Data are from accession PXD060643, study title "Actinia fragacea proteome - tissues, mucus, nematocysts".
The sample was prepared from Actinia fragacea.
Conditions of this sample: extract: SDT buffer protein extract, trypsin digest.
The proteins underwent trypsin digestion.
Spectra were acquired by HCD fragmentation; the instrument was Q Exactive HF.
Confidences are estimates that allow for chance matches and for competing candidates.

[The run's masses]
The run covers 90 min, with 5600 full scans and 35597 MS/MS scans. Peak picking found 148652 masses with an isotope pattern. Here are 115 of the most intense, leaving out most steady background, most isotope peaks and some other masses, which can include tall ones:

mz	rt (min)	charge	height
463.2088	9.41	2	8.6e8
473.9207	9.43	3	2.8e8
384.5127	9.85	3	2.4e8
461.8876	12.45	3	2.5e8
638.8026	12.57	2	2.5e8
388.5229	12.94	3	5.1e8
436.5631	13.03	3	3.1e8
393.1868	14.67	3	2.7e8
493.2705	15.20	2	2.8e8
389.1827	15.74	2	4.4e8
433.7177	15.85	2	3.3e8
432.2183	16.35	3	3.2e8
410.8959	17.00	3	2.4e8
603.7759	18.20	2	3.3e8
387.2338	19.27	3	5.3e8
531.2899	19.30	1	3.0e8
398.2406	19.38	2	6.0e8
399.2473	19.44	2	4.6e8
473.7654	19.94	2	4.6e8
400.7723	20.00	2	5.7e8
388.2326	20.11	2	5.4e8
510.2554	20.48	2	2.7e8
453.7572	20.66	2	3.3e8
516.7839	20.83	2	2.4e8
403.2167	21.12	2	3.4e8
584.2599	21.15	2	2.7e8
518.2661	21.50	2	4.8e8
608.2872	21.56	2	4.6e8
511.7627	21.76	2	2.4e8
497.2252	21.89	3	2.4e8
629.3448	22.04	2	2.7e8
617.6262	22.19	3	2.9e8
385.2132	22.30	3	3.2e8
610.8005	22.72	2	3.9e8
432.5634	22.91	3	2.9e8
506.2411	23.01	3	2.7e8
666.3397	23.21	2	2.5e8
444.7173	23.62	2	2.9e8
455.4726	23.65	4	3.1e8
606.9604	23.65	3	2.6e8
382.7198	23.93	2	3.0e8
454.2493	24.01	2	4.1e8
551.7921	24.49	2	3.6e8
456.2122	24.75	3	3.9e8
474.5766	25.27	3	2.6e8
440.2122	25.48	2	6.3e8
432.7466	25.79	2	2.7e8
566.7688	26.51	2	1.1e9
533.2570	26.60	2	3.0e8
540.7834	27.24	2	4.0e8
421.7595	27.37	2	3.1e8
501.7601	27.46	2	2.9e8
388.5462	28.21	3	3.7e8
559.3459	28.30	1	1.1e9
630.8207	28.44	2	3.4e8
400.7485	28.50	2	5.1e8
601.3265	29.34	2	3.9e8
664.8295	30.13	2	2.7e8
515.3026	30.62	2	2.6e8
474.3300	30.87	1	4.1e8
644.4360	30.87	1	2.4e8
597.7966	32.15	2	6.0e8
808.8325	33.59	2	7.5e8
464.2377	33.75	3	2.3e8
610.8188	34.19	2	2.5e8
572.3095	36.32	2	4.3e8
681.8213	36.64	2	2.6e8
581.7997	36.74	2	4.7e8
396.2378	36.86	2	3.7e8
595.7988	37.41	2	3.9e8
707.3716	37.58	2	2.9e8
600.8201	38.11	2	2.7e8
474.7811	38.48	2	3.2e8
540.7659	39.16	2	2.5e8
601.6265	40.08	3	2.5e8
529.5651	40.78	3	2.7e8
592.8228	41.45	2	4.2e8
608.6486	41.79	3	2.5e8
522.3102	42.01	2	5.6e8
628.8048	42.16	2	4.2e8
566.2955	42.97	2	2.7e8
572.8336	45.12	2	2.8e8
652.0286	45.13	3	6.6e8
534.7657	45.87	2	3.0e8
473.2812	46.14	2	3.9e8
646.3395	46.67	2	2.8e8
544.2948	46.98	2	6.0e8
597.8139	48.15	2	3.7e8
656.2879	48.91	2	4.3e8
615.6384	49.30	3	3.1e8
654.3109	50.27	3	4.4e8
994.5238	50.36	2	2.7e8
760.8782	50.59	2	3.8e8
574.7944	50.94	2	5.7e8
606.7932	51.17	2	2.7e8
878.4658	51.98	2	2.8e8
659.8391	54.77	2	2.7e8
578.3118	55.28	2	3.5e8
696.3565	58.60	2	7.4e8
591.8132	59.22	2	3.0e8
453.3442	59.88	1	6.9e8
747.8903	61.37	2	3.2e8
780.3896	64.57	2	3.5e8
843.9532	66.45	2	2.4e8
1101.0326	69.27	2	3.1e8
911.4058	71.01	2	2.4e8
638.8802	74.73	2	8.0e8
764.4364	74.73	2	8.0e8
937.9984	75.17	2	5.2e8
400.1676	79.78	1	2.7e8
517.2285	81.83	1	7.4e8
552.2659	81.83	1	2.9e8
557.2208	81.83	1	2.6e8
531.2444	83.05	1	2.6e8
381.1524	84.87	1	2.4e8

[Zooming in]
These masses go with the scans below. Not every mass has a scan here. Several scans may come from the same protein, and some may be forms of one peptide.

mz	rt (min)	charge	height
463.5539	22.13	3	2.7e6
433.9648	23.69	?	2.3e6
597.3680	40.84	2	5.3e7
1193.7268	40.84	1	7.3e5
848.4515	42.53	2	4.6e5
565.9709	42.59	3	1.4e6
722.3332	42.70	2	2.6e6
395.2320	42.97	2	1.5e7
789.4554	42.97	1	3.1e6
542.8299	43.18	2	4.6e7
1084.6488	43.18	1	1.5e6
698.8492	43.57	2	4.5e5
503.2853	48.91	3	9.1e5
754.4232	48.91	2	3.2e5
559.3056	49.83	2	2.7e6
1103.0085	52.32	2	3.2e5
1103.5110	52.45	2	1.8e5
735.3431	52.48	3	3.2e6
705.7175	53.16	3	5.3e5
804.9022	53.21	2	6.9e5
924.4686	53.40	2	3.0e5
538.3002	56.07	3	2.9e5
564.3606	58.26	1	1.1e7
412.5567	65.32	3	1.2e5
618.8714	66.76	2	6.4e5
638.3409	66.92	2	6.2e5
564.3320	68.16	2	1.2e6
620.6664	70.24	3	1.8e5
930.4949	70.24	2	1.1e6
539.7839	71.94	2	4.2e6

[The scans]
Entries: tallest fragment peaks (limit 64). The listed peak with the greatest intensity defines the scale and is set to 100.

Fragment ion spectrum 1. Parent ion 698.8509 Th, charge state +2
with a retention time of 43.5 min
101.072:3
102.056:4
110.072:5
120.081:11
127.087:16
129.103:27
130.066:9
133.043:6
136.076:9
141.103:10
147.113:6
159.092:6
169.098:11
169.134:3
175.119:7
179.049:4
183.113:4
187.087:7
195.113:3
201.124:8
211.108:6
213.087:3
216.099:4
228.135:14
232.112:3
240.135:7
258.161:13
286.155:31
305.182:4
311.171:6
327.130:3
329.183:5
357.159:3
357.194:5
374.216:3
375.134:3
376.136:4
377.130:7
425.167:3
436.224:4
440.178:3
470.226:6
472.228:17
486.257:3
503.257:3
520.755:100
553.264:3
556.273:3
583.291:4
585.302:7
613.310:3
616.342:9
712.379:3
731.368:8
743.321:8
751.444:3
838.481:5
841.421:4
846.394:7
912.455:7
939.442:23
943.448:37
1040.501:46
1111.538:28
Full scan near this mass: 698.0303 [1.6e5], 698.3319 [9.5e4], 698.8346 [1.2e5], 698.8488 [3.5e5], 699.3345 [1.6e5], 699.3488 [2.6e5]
Proposed sequence: VWAPPDDIEQAR
ID confidence: 0.99
From: Glutamyl aminopeptidase-like (LOC116299876, A0A6P8IDN8, Actinia tenebrosa)
What each peak is: 520.76 y9(2+), 1040.50 y9, 943.45 y8, 286.16 b2, 1111.54 y10, 472.23 y8(2+), 258.16 a2, 169.10 AP internal, 141.10 AP-CO internal, 616.34 y5, 731.37 y6, 175.12 y1, 846.39 y7, 159.09 immonium W, 357.19 b3, 102.06 immonium E, 374.22 y3, 425.17 PPDD internal, 101.07 immonium Q, 213.09 PD internal, 195.11 PP internal, 556.27 y10(2+), 503.26 y4

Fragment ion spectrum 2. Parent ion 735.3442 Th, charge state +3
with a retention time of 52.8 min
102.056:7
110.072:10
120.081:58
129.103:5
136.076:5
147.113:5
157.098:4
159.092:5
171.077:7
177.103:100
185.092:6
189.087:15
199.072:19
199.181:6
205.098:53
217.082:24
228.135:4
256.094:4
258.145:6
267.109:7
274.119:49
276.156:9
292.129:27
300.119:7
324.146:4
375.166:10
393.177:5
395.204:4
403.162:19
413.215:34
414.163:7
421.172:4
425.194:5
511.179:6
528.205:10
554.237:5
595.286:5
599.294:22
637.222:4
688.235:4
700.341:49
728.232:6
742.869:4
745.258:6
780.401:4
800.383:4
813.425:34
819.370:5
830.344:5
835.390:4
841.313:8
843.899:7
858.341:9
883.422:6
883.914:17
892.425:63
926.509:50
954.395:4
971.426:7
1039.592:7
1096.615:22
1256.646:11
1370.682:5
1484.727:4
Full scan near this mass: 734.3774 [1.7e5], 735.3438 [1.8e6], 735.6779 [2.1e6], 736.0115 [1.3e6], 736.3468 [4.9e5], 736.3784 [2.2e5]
Proposed sequence: GFSEPSDNNC[Carbamidomethyl]GILLTWHEK
ID confidence: 0.99
From: Actin-related protein 2/3 complex subunit 5 (LOC116303499, A0A6P8IPW5, Actinia tenebrosa)
What each peak is: 177.10 a2, 892.43 y15(2+), 120.08 immonium F, 205.10 b2, 926.51 y7, 274.12 b3-H2O, 700.34 y5, 413.22 y3, 813.43 y6, 292.13 b3, 217.08 SE internal, 1096.62 y9, 599.29 y4, 199.07 SE-H2O internal, 403.16 b4-H2O, 883.91 y15-NH3(2+), 189.09 SE-CO internal, 1256.65 y10, 110.07 immonium H, 528.21 PSDNN internal, 276.16 y2, 843.90 y14(2+), 300.12 PSD internal, 102.06 immonium E, 414.16 PSDN internal, 1039.59 y8, 267.11 HE internal, 185.09 PS internal, 883.42 y15-H2O(2+), 258.15 y2-H2O, 147.11 y1, 393.18 a4, 159.09 immonium W, 554.24 TWHE internal, 1370.68 y11, 129.10 y1-H2O, 425.19 TWH internal, 421.17 b4, 800.38 y13(2+), 324.15 WH internal, 688.24 PSDNNC[Carbamidomethyl] internal, 1484.73 y12, 742.87 y12(2+), 835.39 y14-NH3(2+), 157.10 PS-CO internal, 395.20 y3-H2O

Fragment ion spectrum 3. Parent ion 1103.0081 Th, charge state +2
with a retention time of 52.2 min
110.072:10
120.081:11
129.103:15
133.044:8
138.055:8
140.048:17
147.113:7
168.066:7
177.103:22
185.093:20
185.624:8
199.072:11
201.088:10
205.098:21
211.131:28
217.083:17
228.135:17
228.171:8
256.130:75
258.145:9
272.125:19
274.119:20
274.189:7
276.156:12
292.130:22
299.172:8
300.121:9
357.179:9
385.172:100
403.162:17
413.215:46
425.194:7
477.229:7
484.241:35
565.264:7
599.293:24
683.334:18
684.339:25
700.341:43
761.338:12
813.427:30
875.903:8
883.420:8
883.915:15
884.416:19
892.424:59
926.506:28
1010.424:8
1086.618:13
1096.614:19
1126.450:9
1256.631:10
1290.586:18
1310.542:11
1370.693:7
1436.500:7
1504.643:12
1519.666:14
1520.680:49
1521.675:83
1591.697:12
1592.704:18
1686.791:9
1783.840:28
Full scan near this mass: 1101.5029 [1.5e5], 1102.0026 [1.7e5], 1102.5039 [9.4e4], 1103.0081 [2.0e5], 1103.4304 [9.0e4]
Proposed sequence: GFSEPSDNNC[Carbamidomethyl]GILLTWHEK via the M+1 peak
ID confidence: 0.99
From: Actin-related protein 2/3 complex subunit 5 (LOC116303499, A0A6P8IPW5, Actinia tenebrosa)
What each peak is: 892.42 y15(2+), 413.22 y3, 700.34 y5, 813.43 y6, 1783.84 y15, 926.51 y7, 599.29 y4, 292.13 b3, 177.10 a2, 205.10 b2, 274.12 b3-H2O, 1096.61 y9, 884.42 y15-NH3(2+) iso1, 403.16 b4-H2O, 883.92 y15-NH3(2+), 129.10 y1-H2O, 276.16 y2, 120.08 immonium F, 1256.63 y10, 110.07 immonium H, 300.12 PSD internal, 258.15 y2-H2O, 1686.79 y14, 133.04 immonium C(cam), 883.42 y15-H2O(2+), 425.19 TWH internal, 147.11 y1, 1370.69 y11

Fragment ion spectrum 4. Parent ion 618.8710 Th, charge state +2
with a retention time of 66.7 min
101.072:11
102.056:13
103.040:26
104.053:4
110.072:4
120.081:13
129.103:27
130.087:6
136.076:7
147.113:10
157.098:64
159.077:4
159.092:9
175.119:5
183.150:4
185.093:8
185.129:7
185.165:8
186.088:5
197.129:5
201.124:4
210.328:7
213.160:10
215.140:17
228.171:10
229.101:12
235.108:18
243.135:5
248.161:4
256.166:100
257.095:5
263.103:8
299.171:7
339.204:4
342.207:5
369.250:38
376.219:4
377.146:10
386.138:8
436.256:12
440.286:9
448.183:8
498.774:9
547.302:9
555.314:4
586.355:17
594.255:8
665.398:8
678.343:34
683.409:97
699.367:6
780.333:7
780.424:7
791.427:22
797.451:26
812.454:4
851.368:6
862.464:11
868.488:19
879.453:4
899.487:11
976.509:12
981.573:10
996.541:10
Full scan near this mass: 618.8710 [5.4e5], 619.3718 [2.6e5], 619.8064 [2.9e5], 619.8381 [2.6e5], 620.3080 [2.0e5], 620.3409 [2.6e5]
Proposed sequence: [Carbamyl]-LVLANPPLQTK
ID confidence: 0.90
From: Actin-related protein 2/3 complex subunit 5 (LOC116303499, A0A6P8IPW5, Actinia tenebrosa)
What each peak is: 256.17 b2, 683.41 y6, 157.10 b1, 369.25 b3, 129.10 a1, 797.45 y7, 868.49 y8, 586.36 y5, 436.26 PPLQ internal, 101.07 immonium Q, 981.57 y9, 147.11 y1, 213.16 VL internal, 228.17 a2, 440.29 b4, 185.17 VL-CO internal, 665.40 y6-H2O, 185.13 LA internal, 299.17 LAN internal, 780.42 y7-NH3, 130.09 y1-NH3, 342.21 y6(2+), 186.09 AN internal, 248.16 y2, 339.20 PLQ internal, 376.22 y3

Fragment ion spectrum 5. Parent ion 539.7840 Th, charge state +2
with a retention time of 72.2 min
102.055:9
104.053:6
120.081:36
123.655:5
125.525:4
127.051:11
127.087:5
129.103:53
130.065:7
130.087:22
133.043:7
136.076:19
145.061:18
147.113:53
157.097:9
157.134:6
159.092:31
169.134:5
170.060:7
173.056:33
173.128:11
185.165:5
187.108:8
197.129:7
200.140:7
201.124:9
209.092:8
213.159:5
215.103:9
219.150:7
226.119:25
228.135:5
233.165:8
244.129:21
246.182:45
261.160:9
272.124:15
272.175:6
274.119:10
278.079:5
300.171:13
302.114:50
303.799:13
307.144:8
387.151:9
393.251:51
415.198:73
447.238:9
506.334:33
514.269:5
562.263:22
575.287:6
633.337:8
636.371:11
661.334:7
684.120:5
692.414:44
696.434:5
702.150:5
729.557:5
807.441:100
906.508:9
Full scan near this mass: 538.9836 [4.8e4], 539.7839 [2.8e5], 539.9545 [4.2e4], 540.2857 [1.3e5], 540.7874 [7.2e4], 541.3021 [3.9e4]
Proposed sequence: DGVDWLFVK
ID confidence: 0.99
From: 5'-nucleotidase (LOC116302708, A0A6P8IMA7, Actinia tenebrosa)
What each peak is: 807.44 y6, 415.20 DWL internal, 129.10 y1-H2O, 147.11 y1, 393.25 y3, 302.11 DW internal, 246.18 y2, 692.41 y5, 120.08 immonium F, 506.33 y4, 173.06 b2, 159.09 immonium W, 130.09 y1-NH3, 562.26 DWLF internal, 244.13 a3, 145.06 a2, 272.12 b3, 300.17 WL internal, 274.12 DW-CO internal, 906.51 y7, 387.15 b4, 215.10 VD internal, 261.16 LF internal, 447.24 WLF internal, 157.10 GV internal, 187.11 VD-CO internal, 233.17 LF-CO internal, 272.18 WL-CO internal, 514.27 VDWL internal

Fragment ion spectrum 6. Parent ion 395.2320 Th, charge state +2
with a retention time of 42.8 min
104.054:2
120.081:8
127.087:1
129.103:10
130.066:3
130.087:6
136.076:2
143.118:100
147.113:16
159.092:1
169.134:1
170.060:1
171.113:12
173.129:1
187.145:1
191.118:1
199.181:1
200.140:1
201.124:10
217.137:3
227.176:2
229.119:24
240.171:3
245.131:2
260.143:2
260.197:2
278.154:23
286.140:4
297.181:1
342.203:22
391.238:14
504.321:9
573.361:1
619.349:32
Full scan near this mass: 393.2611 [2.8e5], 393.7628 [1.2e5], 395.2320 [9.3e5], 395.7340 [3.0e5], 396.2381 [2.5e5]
Proposed sequence: GIDILMK
ID confidence: 0.85
From: Actin-related protein 2/3 complex subunit 5 (LOC116303499, A0A6P8IPW5, Actinia tenebrosa)
What each peak is: 143.12 a2, 619.35 y5, 229.12 ID internal, 278.15 y2, 342.20 IDI internal, 147.11 y1, 391.24 y3, 171.11 b2, 201.12 ID-CO internal, 129.10 y1-H2O, 504.32 y4, 130.09 y1-NH3, 286.14 b3, 217.14 LM-CO internal, 260.14 y2-H2O, 104.05 immonium M, 245.13 LM internal, 227.18 IL internal, 199.18 IL-CO internal

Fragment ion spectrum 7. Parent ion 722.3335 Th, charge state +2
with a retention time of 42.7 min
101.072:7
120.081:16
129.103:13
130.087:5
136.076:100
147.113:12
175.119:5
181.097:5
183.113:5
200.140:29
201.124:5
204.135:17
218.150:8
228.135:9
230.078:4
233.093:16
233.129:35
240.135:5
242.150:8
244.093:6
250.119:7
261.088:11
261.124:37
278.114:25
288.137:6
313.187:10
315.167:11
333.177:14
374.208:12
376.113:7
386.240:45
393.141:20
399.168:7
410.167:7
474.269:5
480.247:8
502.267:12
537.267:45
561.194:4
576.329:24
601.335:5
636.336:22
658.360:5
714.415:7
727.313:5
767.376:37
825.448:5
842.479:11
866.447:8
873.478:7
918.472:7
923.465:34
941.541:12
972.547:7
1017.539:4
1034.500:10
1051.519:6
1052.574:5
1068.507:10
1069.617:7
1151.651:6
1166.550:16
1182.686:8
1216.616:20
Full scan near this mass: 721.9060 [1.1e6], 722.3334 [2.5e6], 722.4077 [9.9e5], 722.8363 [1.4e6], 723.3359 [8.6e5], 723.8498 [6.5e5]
Proposed sequence: YNDQGVMVGFEGK
ID confidence: 0.99
From: 5'-nucleotidase (LOC116302708, A0A6P8IMA7, Actinia tenebrosa)
What each peak is: 136.08 immonium Y, 537.27 y5, 767.38 y7, 923.47 y9, 278.11 b2, 636.34 y6, 393.14 b3, 204.14 y2, 1166.55 y11, 120.08 immonium F, 333.18 y3, 129.10 y1-H2O, 147.11 y1, 261.09 b2-NH3, 315.17 y3-H2O, 1034.50 y10-NH3, 480.25 y4, 866.45 y8, 376.11 b3-NH3, 250.12 a2, 101.07 immonium Q, 1051.52 y10, 288.14 GVM internal, 244.09 DQ internal, 130.09 y1-NH3, 230.08 ND internal, 561.19 b5-NH3
Probably mixed in: PYLQVQTNIPAAK (2+), giving 218.15 y2, 261.12 b2, 374.21 b3, 386.24 y4, 502.27 b4, 601.34 b5, 714.42 y7, 842.48 y8, 941.54 y9, 1182.69 y11

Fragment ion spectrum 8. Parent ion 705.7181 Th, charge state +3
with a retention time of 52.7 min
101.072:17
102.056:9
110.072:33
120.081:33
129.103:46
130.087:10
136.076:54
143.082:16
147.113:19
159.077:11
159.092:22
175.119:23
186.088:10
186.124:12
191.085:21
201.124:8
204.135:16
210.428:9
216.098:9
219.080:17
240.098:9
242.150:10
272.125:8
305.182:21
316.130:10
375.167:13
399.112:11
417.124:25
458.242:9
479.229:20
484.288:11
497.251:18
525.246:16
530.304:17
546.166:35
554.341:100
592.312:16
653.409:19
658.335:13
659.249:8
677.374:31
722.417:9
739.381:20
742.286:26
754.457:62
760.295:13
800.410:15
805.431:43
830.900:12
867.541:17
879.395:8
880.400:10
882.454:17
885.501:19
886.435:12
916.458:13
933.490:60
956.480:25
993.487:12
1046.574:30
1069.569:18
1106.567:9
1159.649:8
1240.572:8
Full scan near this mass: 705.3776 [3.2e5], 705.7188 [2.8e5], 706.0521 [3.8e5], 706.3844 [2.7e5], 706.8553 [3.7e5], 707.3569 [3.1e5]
Proposed sequence: GKGQLSQEQIIQQFNQLR
ID confidence: 0.99
From: Prefoldin subunit 2-like (LOC116291825, A0A6P8HEP8, Actinia tenebrosa)
What each peak is: 933.49 y7, 805.43 y6, 120.08 immonium F, 677.37 y5, 1046.57 y8, 956.48 b9, 175.12 y1, 1069.57 b10, 530.30 y4, 101.07 immonium Q, 916.46 y7-NH3, 186.12 b2, 484.29 b5, 102.06 immonium E, 1159.65 y9

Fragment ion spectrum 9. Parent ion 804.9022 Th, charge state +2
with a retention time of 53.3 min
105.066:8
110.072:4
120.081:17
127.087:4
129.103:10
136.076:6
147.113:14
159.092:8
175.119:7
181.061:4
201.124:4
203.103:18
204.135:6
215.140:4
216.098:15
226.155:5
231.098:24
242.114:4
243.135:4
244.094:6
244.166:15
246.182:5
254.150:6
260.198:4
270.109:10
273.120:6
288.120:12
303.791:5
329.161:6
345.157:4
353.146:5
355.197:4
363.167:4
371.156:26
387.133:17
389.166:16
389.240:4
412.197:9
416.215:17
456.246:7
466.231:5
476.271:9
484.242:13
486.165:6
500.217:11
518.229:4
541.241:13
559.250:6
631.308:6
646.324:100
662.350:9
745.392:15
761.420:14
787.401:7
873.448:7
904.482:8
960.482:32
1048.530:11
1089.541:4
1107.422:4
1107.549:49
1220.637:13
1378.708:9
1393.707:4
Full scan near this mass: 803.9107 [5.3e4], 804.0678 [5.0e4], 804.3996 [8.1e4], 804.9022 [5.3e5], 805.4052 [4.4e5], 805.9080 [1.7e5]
Proposed sequence: TEGTIFSQVPC[Carbamidomethyl]EIK
ID confidence: 0.99
From: Eukaryotic translation initiation factor 3 subunit F (LOC116301758, A0A6P8IJ43, Actinia tenebrosa)
What each peak is: 646.32 y5, 1107.55 y9, 960.48 y8, 371.16 b4-H2O, 231.10 b2, 203.10 a2, 387.13 PC[Carbamidomethyl]E internal, 120.08 immonium F, 389.17 b4, 745.39 y6, 216.10 SQ internal, 147.11 y1, 484.24 b5-H2O, 1220.64 y10, 288.12 b3, 500.22 PC[Carbamidomethyl]EI internal, 129.10 y1-H2O, 270.11 b3-H2O, 1378.71 y12, 873.45 y7, 631.31 b6-H2O, 363.17 FSQ internal, 215.14 TI internal, 1089.54 y9-H2O, 243.14 EI internal, 389.24 y3, 345.16 FSQ-H2O internal, 260.20 y2

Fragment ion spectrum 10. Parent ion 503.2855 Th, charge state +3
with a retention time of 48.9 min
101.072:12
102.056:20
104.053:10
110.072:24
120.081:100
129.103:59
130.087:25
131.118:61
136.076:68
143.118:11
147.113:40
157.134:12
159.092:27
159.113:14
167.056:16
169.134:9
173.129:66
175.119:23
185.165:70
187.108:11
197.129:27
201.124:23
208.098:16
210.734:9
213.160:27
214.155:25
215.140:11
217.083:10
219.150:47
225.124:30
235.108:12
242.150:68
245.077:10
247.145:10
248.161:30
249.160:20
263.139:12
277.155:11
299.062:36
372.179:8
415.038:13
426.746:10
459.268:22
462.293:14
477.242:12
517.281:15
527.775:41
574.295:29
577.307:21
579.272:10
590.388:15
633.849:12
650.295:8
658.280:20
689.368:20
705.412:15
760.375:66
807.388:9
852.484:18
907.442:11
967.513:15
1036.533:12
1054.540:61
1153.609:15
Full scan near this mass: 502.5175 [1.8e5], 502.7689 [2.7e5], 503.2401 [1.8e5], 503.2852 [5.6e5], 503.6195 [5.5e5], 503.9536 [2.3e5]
Proposed sequence: LQIVSDFDKTLTK
ID confidence: 0.99
From: 5'-nucleotidase (LOC116302708, A0A6P8IMA7, Actinia tenebrosa)
What each peak is: 120.08 immonium F, 242.15 b2, 1054.54 y9, 129.10 y1-H2O, 527.78 y9(2+), 147.11 y1, 225.12 b2-NH3, 248.16 y2, 130.09 y1-NH3, 214.16 a2, 577.31 y10(2+), 689.37 y12-NH3(2+), 852.48 y7, 590.39 y5, 705.41 y6, 1153.61 y10, 967.51 y8, 462.29 y4, 101.07 immonium Q, 1036.53 y9-H2O, 633.85 y11(2+), 426.75 y7(2+)

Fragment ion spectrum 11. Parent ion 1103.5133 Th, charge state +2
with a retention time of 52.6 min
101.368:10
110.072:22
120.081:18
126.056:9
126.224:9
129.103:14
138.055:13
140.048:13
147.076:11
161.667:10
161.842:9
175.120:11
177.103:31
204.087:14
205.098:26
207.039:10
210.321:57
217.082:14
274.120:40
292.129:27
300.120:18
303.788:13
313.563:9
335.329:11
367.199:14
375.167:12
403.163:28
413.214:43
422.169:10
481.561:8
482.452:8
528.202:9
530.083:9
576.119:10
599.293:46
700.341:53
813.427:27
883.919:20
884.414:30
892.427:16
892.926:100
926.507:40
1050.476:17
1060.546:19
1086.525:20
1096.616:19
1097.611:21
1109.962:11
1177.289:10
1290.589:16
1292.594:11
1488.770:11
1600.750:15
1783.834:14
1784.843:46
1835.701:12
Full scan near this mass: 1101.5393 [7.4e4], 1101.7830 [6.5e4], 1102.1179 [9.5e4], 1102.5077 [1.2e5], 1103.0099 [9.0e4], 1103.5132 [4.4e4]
Proposed sequence: GFSEPSDNNC[Carbamidomethyl]GILLTWHEK via the M+2 peak
ID confidence: 0.90
Alternative assignments: GFSEPSDN[Deamidated]NC[Carbamidomethyl]GILLTWHEK via the M+1 peak, 0.05
From: Actin-related protein 2/3 complex subunit 5 (LOC116303499, A0A6P8IPW5, Actinia tenebrosa)
What each peak is under the best match: 892.93 y15(2+) iso1, 700.34 y5, 599.29 y4, 1784.84 y15 iso1, 413.21 y3, 926.51 y7, 274.12 b3-H2O, 177.10 a2, 884.41 y15-NH3(2+) iso1, 403.16 b4-H2O, 292.13 b3, 813.43 y6, 205.10 b2, 110.07 immonium H, 1097.61 y9 iso1, 883.92 y15-NH3(2+), 1096.62 y9, 120.08 immonium F, 300.12 PSD internal, 892.43 y15(2+), 217.08 SE internal, 129.10 y1-H2O, 1783.83 y15, 528.20 PSDNN internal

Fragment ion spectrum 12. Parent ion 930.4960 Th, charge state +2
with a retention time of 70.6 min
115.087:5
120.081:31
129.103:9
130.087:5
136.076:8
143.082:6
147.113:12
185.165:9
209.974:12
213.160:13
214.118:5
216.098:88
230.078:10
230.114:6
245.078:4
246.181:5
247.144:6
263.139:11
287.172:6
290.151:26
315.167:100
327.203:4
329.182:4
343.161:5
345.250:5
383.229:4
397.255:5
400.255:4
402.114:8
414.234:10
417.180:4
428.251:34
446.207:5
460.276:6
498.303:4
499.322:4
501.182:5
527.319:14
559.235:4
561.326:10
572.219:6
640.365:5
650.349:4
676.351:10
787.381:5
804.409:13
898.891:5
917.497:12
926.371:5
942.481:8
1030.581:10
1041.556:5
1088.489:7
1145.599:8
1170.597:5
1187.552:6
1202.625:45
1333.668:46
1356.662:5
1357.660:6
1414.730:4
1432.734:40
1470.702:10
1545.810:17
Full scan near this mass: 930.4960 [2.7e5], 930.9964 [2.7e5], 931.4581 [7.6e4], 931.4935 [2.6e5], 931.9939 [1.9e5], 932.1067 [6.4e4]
Proposed sequence: TNVIVMGDLIQDTDVVK
ID confidence: 0.99
From: 5'-nucleotidase (LOC116302708, A0A6P8IMA7, Actinia tenebrosa)
What each peak is: 315.17 b3, 216.10 b2, 1333.67 y12, 1202.63 y11, 1432.73 y13, 428.25 b4, 1545.81 y14, 527.32 b5, 804.41 y7, 213.16 VI internal, 917.50 y8, 147.11 y1, 561.33 y5, 676.35 y6, 1030.58 y9, 185.17 VI-CO internal, 129.10 y1-H2O, 1145.60 y10, 460.28 y4, 287.17 a3, 787.38 y7-NH3, 214.12 NV internal, 345.25 y3, 130.09 y1-NH3, 246.18 y2, 499.32 a5, 417.18 MGDL internal, 327.20 NVI internal, 1414.73 y13-H2O, 400.26 a4

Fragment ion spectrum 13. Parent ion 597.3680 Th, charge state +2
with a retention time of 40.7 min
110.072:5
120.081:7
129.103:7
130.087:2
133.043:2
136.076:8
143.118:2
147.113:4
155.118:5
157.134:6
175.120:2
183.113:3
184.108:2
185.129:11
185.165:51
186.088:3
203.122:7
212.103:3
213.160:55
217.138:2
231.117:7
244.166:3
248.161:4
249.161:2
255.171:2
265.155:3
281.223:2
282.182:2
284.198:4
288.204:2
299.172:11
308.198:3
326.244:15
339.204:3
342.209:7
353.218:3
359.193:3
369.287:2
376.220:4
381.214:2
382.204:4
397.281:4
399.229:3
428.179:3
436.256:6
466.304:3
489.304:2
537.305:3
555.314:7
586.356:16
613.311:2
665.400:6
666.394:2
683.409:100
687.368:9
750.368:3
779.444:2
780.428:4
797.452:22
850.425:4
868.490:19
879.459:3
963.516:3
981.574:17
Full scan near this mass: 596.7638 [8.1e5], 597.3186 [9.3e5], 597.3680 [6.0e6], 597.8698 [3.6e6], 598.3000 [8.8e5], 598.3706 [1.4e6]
Relative to scan 4, this peptide measures about 43.01 Da lighter. Shared peaks include scan 4's y2, y3, y5, y6, y6(2+), y7, y8 and y9. Moved by the same mass: scan 4's b2 to 213.16, b3 to 326.24, b4 to 397.28.
Proposed sequence: LVLANPPLQTK
ID confidence: 0.99
From: Actin-related protein 2/3 complex subunit 5 (LOC116303499, A0A6P8IPW5, Actinia tenebrosa)
What each peak is: 683.41 y6, 213.16 b2, 185.17 a2, 797.45 y7, 868.49 y8, 981.57 y9, 586.36 y5, 326.24 b3, 185.13 LA internal, 299.17 LAN internal, 129.10 y1-H2O, 342.21 y6(2+), 436.26 PPLQ internal, 665.40 y6-H2O, 157.13 LA-CO internal, 147.11 y1, 780.43 y7-NH3, 397.28 b4, 248.16 y2, 284.20 VLA internal, 376.22 y3, 308.20 PPL internal, 212.10 NP internal, 399.23 y7(2+), 186.09 AN internal, 359.19 y3-NH3, 339.20 PLQ internal, 537.31 PPLQT internal, 489.30 y4, 779.44 y7-H2O, 184.11 NP-CO internal, 130.09 y1-NH3, 369.29 a4

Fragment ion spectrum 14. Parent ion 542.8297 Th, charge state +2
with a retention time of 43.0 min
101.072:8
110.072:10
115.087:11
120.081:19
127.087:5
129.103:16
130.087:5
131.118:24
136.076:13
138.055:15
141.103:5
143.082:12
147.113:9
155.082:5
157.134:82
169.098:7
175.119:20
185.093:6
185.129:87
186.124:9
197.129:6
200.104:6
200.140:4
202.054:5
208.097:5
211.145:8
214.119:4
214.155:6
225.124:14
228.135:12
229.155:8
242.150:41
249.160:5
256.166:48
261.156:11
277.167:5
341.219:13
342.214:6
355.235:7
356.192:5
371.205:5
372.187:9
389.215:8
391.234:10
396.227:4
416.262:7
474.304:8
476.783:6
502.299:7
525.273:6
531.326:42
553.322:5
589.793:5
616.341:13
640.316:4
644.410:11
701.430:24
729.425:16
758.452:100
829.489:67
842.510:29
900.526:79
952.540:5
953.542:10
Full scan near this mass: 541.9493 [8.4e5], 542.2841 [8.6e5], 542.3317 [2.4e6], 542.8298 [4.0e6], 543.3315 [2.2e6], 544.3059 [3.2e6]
Proposed sequence: ALAAGGLGSIVR
ID confidence: 0.99
From: Actin-related protein 2/3 complex subunit 5 (LOC116303499, A0A6P8IPW5, Actinia tenebrosa)
What each peak is: 758.45 y8, 185.13 b2, 157.13 a2, 900.53 y10, 829.49 y9, 256.17 b3, 531.33 y5, 701.43 y7, 175.12 y1, 228.14 GGL internal, 143.08 AA internal, 115.09 AA-CO internal, 644.41 y6, 474.30 y4, 342.21 y7-H2O(2+), 200.10 AAG internal

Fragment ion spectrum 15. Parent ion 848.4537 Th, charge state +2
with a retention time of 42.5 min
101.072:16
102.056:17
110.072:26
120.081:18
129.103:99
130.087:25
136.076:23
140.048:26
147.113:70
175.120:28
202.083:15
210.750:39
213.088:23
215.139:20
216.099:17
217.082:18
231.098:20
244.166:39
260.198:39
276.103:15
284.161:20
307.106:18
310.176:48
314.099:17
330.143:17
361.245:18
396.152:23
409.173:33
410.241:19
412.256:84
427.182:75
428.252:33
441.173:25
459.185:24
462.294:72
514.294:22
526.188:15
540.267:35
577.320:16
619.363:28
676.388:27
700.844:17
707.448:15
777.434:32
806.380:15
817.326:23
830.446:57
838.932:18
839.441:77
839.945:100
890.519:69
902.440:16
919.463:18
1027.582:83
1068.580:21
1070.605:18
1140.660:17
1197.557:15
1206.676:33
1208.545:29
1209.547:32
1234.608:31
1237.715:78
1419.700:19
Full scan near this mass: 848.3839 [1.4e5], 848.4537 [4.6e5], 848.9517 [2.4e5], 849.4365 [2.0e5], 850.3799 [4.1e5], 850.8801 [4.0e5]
Proposed sequence: ETNNPIHLTVDTTLK
ID confidence: 0.99
From: Eukaryotic translation initiation factor 3 subunit F (LOC116301758, A0A6P8IJ43, Actinia tenebrosa)
What each peak is: 839.95 prec-NH3(2+), 129.10 y1-H2O, 1027.58 y9, 1237.72 y11, 839.44 prec-H2O(2+), 462.29 y4, 147.11 y1, 890.52 y8, 260.20 y2, 777.43 y7, 1234.61 b11, 619.36 y11(2+), 676.39 y6, 110.07 immonium H, 130.09 y1-NH3, 441.17 b4-H2O, 459.19 b4, 213.09 b2-H2O, 514.29 y9(2+), 231.10 b2, 215.14 LT internal, 919.46 b8, 361.25 y3, 217.08 DT internal, 330.14 TNN internal, 102.06 a1, 216.10 TN internal, 1140.66 y10, 902.44 b8-NH3, 577.32 y5, 806.38 b7

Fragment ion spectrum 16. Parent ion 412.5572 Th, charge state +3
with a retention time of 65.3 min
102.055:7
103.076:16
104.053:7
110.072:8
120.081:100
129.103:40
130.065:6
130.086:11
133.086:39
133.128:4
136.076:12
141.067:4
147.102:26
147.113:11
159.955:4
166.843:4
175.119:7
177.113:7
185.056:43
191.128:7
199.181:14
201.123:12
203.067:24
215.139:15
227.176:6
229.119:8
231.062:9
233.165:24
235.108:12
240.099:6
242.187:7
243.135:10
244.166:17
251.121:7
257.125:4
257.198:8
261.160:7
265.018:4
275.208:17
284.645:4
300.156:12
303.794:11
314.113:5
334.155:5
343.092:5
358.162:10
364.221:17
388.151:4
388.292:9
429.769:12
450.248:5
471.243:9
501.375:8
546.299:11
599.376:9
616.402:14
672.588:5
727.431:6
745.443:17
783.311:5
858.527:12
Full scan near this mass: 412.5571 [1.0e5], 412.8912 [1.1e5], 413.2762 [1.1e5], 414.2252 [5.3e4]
Proposed sequence: DDFLEDLIKK
ID confidence: 0.99
From: Dual serine/threonine and tyrosine protein kinase (LOC116307807, A0A6P8J227, Actinia tenebrosa)
What each peak is: 120.08 immonium F, 129.10 y1-H2O, 203.07 a2, 275.21 y2, 745.44 y6, 364.22 y6-H2O(2+), 616.40 y5, 429.77 y7(2+), 858.53 y7, 147.11 y1, 130.09 y1-NH3, 358.16 LED internal, 599.38 y5-NH3, 231.06 b2, 388.29 y3, 471.24 LEDL internal, 501.38 y4, 257.20 y2-H2O, 102.06 immonium E, 727.43 y6-H2O

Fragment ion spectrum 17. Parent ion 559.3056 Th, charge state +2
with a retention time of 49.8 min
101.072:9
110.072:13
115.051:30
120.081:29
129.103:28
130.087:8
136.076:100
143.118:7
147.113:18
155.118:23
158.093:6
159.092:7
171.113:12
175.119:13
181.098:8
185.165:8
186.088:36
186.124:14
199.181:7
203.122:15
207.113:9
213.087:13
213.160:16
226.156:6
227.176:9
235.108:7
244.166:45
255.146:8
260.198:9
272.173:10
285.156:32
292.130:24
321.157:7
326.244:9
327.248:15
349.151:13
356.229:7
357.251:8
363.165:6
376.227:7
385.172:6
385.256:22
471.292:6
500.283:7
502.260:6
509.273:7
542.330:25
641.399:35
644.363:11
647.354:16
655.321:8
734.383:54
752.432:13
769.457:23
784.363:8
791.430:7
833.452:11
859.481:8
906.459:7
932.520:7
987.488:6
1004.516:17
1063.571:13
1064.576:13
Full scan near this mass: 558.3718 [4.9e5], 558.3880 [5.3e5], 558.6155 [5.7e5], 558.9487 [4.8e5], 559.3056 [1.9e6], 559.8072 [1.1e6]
Proposed sequence: LGNVSFDLPR
ID confidence: 0.99
From: AFG3-like protein 2 (LOC116296443, A0A6P8HV91, Actinia tenebrosa)
What each peak is: 734.38 y6, 285.16 b3, 120.08 immonium F, 385.26 y3, 1004.52 y9, 647.35 y5, 175.12 y1, 171.11 b2, 833.45 y7, 272.17 y2, 255.15 y2-NH3, 500.28 y4, 143.12 a2, 987.49 y9-NH3, 158.09 y1-NH3

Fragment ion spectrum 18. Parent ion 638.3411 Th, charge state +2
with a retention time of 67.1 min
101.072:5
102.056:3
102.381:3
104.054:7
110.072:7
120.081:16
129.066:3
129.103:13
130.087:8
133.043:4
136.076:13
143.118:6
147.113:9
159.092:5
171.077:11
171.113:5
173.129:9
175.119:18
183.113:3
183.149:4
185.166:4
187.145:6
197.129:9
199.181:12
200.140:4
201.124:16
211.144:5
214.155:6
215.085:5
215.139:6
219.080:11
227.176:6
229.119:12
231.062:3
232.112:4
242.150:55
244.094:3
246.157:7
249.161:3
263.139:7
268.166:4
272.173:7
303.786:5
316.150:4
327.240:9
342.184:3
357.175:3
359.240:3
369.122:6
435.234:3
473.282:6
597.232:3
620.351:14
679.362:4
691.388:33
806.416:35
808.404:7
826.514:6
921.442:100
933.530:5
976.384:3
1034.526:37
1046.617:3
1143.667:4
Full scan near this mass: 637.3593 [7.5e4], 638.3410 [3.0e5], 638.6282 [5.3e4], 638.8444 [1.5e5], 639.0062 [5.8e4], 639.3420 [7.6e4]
Proposed sequence: AGLIDDAFNLAR
ID confidence: 0.99
From: Glutamyl aminopeptidase-like (LOC116299876, A0A6P8IDN8, Actinia tenebrosa)
What each peak is: 921.44 y8, 242.15 b3, 1034.53 y9, 806.42 y7, 691.39 y6, 175.12 y1, 201.12 ID-CO internal, 120.08 immonium F, 620.35 y5, 229.12 ID internal, 199.18 LI-CO internal, 246.16 y2, 143.12 GL-CO internal, 227.18 LI internal, 473.28 y4, 214.16 a3, 101.07 a2, 171.11 GL internal, 231.06 DD internal, 359.24 y3, 129.07 b2

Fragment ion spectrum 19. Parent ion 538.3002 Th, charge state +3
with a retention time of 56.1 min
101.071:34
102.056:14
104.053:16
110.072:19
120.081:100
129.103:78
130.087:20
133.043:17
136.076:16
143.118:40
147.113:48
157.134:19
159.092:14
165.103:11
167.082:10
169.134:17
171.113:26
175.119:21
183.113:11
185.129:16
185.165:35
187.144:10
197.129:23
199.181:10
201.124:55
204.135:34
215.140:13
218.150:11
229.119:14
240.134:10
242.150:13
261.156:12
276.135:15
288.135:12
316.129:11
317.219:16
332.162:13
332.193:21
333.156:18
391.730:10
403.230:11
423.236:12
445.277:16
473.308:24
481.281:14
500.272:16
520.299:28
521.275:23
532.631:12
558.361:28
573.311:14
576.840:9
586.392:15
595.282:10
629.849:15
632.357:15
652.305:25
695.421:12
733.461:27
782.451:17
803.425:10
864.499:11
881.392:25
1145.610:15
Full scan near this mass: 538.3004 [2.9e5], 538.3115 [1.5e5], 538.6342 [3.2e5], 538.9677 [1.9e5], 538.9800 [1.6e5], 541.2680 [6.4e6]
Proposed sequence: QGFQLGSLSHIINAK
ID confidence: 0.99
From: AP-3 complex subunit beta (LOC116301072, A0A6P8IGS1, Actinia tenebrosa)
What each peak is: 120.08 immonium F, 129.10 y1-H2O, 201.12 y2-NH3, 147.11 y1, 101.07 a1, 558.36 y5, 520.30 y10(2+), 332.19 y3, 130.09 y1-NH3, 110.07 immonium H, 333.16 b3, 782.45 y7, 445.28 y4, 695.42 y6, 316.13 b3-NH3, 218.15 y2, 391.73 y7(2+), 576.84 y11(2+)

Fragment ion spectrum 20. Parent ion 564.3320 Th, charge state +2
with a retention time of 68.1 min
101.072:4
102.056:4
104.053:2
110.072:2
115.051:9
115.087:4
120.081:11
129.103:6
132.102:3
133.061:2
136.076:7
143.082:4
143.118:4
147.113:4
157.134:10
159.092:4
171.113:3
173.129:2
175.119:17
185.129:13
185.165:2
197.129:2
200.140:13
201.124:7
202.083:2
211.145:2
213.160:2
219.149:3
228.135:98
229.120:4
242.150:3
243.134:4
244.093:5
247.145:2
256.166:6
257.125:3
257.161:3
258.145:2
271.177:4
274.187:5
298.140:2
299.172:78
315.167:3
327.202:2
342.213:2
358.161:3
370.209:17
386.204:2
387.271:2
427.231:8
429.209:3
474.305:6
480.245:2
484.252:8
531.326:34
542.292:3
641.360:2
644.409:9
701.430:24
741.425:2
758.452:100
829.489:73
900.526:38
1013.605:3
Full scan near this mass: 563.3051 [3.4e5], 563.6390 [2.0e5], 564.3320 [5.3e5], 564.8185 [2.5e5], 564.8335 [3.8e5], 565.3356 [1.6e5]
Relative to scan 14, this peptide measures about 43.00 Da heavier. Shared peaks include that scan's y1, y4, y5, y6, y7, y8, y9 and y10. Shifted by that mass: that scan's b2 to 228.14, b3 to 299.17.
Proposed sequence: [Carbamyl]-ALAAGGLGSIVR
ID confidence: 0.90
From: Actin-related protein 2/3 complex subunit 5 (LOC116303499, A0A6P8IPW5, Actinia tenebrosa)
What each peak is: 758.45 y8, 228.14 b2, 299.17 b3, 829.49 y9, 900.53 y10, 531.33 y5, 701.43 y7, 370.21 b4, 175.12 y1, 200.14 a2, 185.13 LA internal, 157.13 LA-CO internal, 644.41 y6, 115.05 b1, 484.25 b6, 427.23 b5, 201.12 SI internal, 256.17 LAA internal, 474.31 y4, 274.19 y2, 271.18 a3, 143.08 AA internal, 143.12 GL-CO internal, 115.09 AA-CO internal, 257.16 y2-NH3, 171.11 GL internal, 315.17 GLGS internal, 1013.61 y11, 257.13 AAGG internal, 185.17 IV-CO internal, 213.16 IV internal, 258.15 LGS internal, 173.13 SI-CO internal, 387.27 y3, 741.43 y8-NH3, 342.21 y7-H2O(2+)

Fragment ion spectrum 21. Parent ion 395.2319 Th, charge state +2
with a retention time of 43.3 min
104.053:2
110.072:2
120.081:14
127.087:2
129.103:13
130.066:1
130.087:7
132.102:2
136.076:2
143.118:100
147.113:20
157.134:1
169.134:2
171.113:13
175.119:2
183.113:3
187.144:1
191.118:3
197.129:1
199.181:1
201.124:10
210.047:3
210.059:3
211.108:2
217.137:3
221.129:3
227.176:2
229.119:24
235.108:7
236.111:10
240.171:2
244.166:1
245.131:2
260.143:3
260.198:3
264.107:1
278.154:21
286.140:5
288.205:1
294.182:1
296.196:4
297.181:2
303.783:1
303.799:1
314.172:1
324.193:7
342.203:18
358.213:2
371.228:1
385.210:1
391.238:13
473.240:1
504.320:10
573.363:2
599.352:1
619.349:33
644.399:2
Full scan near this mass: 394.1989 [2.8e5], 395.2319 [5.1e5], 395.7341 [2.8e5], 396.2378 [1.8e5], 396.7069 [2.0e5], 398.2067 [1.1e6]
Same precursor as scan 6. Recurring here: that scan's b2, b3, y1, y2, y3, y4 and y5.
Proposed sequence: GIDILMK
ID confidence: 0.80
From: Actin-related protein 2/3 complex subunit 5 (LOC116303499, A0A6P8IPW5, Actinia tenebrosa), if the peptide is right
What each peak is: 143.12 a2, 619.35 y5, 229.12 ID internal, 278.15 y2, 147.11 y1, 342.20 IDI internal, 171.11 b2, 129.10 y1-H2O, 391.24 y3, 201.12 ID-CO internal, 504.32 y4, 130.09 y1-NH3, 286.14 b3, 217.14 LM-CO internal, 260.14 y2-H2O, 245.13 LM internal, 104.05 immonium M, 227.18 IL internal, 199.18 IL-CO internal, 473.24 DILM internal

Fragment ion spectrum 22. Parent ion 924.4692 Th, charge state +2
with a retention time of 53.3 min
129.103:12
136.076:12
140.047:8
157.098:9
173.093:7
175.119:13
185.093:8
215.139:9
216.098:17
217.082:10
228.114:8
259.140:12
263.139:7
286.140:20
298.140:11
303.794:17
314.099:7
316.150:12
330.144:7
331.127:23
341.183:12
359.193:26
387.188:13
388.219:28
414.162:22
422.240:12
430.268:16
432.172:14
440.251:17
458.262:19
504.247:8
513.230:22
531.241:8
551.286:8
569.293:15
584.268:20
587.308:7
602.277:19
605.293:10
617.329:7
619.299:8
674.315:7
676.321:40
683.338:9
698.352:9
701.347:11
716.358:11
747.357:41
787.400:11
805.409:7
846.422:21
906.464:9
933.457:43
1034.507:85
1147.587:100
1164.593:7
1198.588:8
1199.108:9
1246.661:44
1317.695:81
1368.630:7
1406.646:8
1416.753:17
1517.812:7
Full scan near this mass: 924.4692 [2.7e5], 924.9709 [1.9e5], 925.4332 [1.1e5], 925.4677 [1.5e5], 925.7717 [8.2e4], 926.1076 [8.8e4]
Proposed sequence: SQDTVAVITSVAGNC[Carbamidomethyl]VAR
ID confidence: 0.99
From: Glutamyl aminopeptidase-like (LOC116299876, A0A6P8IDN8, Actinia tenebrosa)
What each peak is: 1147.59 y11, 1034.51 y10, 1317.70 y13, 1246.66 y12, 933.46 y9, 747.36 y7, 676.32 y6, 359.19 TSVA internal, 331.13 b3, 513.23 b5-H2O, 414.16 b4-H2O, 846.42 y8, 584.27 b6-H2O, 602.28 b6, 1416.75 y14, 216.10 b2, 432.17 b4, 175.12 y1, 387.19 DTVA internal, 316.15 DTV internal, 298.14 DTV-H2O internal, 701.35 b7, 217.08 DT internal, 683.34 b7-H2O, 215.14 IT internal, 619.30 y5, 531.24 b5, 1517.81 y15, 314.10 b3-NH3

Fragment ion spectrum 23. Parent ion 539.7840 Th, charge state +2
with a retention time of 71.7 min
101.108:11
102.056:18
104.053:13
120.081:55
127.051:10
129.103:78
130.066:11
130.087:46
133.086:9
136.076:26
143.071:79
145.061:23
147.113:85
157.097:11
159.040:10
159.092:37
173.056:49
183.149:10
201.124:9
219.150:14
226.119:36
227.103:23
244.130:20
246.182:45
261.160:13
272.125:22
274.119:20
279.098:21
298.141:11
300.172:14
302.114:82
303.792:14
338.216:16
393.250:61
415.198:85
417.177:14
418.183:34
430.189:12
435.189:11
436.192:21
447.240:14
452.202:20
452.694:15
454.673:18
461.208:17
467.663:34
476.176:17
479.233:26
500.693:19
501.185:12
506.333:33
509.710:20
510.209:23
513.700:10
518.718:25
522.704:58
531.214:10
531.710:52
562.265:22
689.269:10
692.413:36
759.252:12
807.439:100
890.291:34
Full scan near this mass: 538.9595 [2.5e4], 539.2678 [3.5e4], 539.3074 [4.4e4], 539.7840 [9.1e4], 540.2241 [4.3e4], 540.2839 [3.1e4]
The same precursor as scan 5. Shared peaks include scan 5's b2, b3, y1, y2, y3, y4, y5 and y6.
Proposed sequence: DGVDWLFVK
ID confidence: 0.99
From: 5'-nucleotidase (LOC116302708, A0A6P8IMA7, Actinia tenebrosa)
What each peak is: 807.44 y6, 147.11 y1, 415.20 DWL internal, 129.10 y1-H2O, 393.25 y3, 120.08 immonium F, 173.06 b2, 130.09 y1-NH3, 246.18 y2, 159.09 immonium W, 692.41 y5, 506.33 y4, 145.06 a2, 562.27 DWLF internal, 272.13 b3, 244.13 a3, 447.24 WLF internal, 101.11 immonium K

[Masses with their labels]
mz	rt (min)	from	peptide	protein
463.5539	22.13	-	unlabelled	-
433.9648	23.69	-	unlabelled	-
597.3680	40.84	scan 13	LVLANPPLQTK	Actin-related protein 2/3 complex subunit 5 (A0A6P8IPW5)
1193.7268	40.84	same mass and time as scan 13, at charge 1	LVLANPPLQTK	Actin-related protein 2/3 complex subunit 5 (A0A6P8IPW5)
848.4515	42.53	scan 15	ETNNPIHLTVDTTLK	Eukaryotic translation initiation factor 3 subunit F (A0A6P8IJ43)
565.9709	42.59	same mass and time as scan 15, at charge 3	ETNNPIHLTVDTTLK	Eukaryotic translation initiation factor 3 subunit F (A0A6P8IJ43)
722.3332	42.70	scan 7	YNDQGVMVGFEGK	5'-nucleotidase (A0A6P8IMA7)
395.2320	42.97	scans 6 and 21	GIDILMK	Actin-related protein 2/3 complex subunit 5 (A0A6P8IPW5)
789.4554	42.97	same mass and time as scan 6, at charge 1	GIDILMK	Actin-related protein 2/3 complex subunit 5 (A0A6P8IPW5)
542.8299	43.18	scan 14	ALAAGGLGSIVR	Actin-related protein 2/3 complex subunit 5 (A0A6P8IPW5)
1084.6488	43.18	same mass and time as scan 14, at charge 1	ALAAGGLGSIVR	Actin-related protein 2/3 complex subunit 5 (A0A6P8IPW5)
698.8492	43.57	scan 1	VWAPPDDIEQAR	Glutamyl aminopeptidase-like (A0A6P8IDN8)
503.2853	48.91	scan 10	LQIVSDFDKTLTK	5'-nucleotidase (A0A6P8IMA7)
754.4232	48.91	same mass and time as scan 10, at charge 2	LQIVSDFDKTLTK	5'-nucleotidase (A0A6P8IMA7)
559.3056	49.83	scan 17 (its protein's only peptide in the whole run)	LGNVSFDLPR	AFG3-like protein 2 (A0A6P8HV91) (rests on one peptide)
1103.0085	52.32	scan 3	GFSEPSDNNC[Carbamidomethyl]GILLTWHEK via the M+1 peak	Actin-related protein 2/3 complex subunit 5 (A0A6P8IPW5)
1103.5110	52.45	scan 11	GFSEPSDNNC[Carbamidomethyl]GILLTWHEK via the M+2 peak	Actin-related protein 2/3 complex subunit 5 (A0A6P8IPW5)
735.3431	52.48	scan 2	GFSEPSDNNC[Carbamidomethyl]GILLTWHEK	Actin-related protein 2/3 complex subunit 5 (A0A6P8IPW5)
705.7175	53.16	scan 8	GKGQLSQEQIIQQFNQLR	Prefoldin subunit 2-like (A0A6P8HEP8)
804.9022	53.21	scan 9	TEGTIFSQVPC[Carbamidomethyl]EIK	Eukaryotic translation initiation factor 3 subunit F (A0A6P8IJ43)
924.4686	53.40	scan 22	SQDTVAVITSVAGNC[Carbamidomethyl]VAR	Glutamyl aminopeptidase-like (A0A6P8IDN8)
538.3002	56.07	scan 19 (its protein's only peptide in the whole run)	QGFQLGSLSHIINAK	AP-3 complex subunit beta (A0A6P8IGS1) (rests on one peptide)
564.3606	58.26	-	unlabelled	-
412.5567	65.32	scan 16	DDFLEDLIKK	Dual serine/threonine and tyrosine protein kinase (A0A6P8J227)
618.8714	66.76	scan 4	[Carbamyl]-LVLANPPLQTK	Actin-related protein 2/3 complex subunit 5 (A0A6P8IPW5)
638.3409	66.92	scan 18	AGLIDDAFNLAR	Glutamyl aminopeptidase-like (A0A6P8IDN8)
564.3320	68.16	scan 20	[Carbamyl]-ALAAGGLGSIVR	Actin-related protein 2/3 complex subunit 5 (A0A6P8IPW5)
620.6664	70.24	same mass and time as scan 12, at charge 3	TNVIVMGDLIQDTDVVK	5'-nucleotidase (A0A6P8IMA7)
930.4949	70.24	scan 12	TNVIVMGDLIQDTDVVK	5'-nucleotidase (A0A6P8IMA7)
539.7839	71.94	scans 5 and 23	DGVDWLFVK	5'-nucleotidase (A0A6P8IMA7)

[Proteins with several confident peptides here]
- Scans 1, 18 and 22: 3 peptides of Glutamyl aminopeptidase-like (LOC116299876, A0A6P8IDN8, Actinia tenebrosa). These scans cover residues 352-363, 706-717 and 896-913 of its 1081 residues.
- Scans 2, 3, 4, 6, 11, 13, 14 and 20: 4 peptides of Actin-related protein 2/3 complex subunit 5 (LOC116303499, A0A6P8IPW5, Actinia tenebrosa). These scans cover residues 55-65, 100-106 and 111-141 of its 171 residues. Scan 21 may belong here too.
- Scans 5, 7, 10, 12 and 23: 4 peptides of 5'-nucleotidase (LOC116302708, A0A6P8IMA7, Actinia tenebrosa). These scans cover residues 78-90, 177-185, 227-239 and 263-279 of its 331 residues.
- Scans 9 and 15: 2 peptides of Eukaryotic translation initiation factor 3 subunit F (LOC116301758, A0A6P8IJ43, Actinia tenebrosa). These scans cover residues 110-124 and 144-157 of its 275 residues.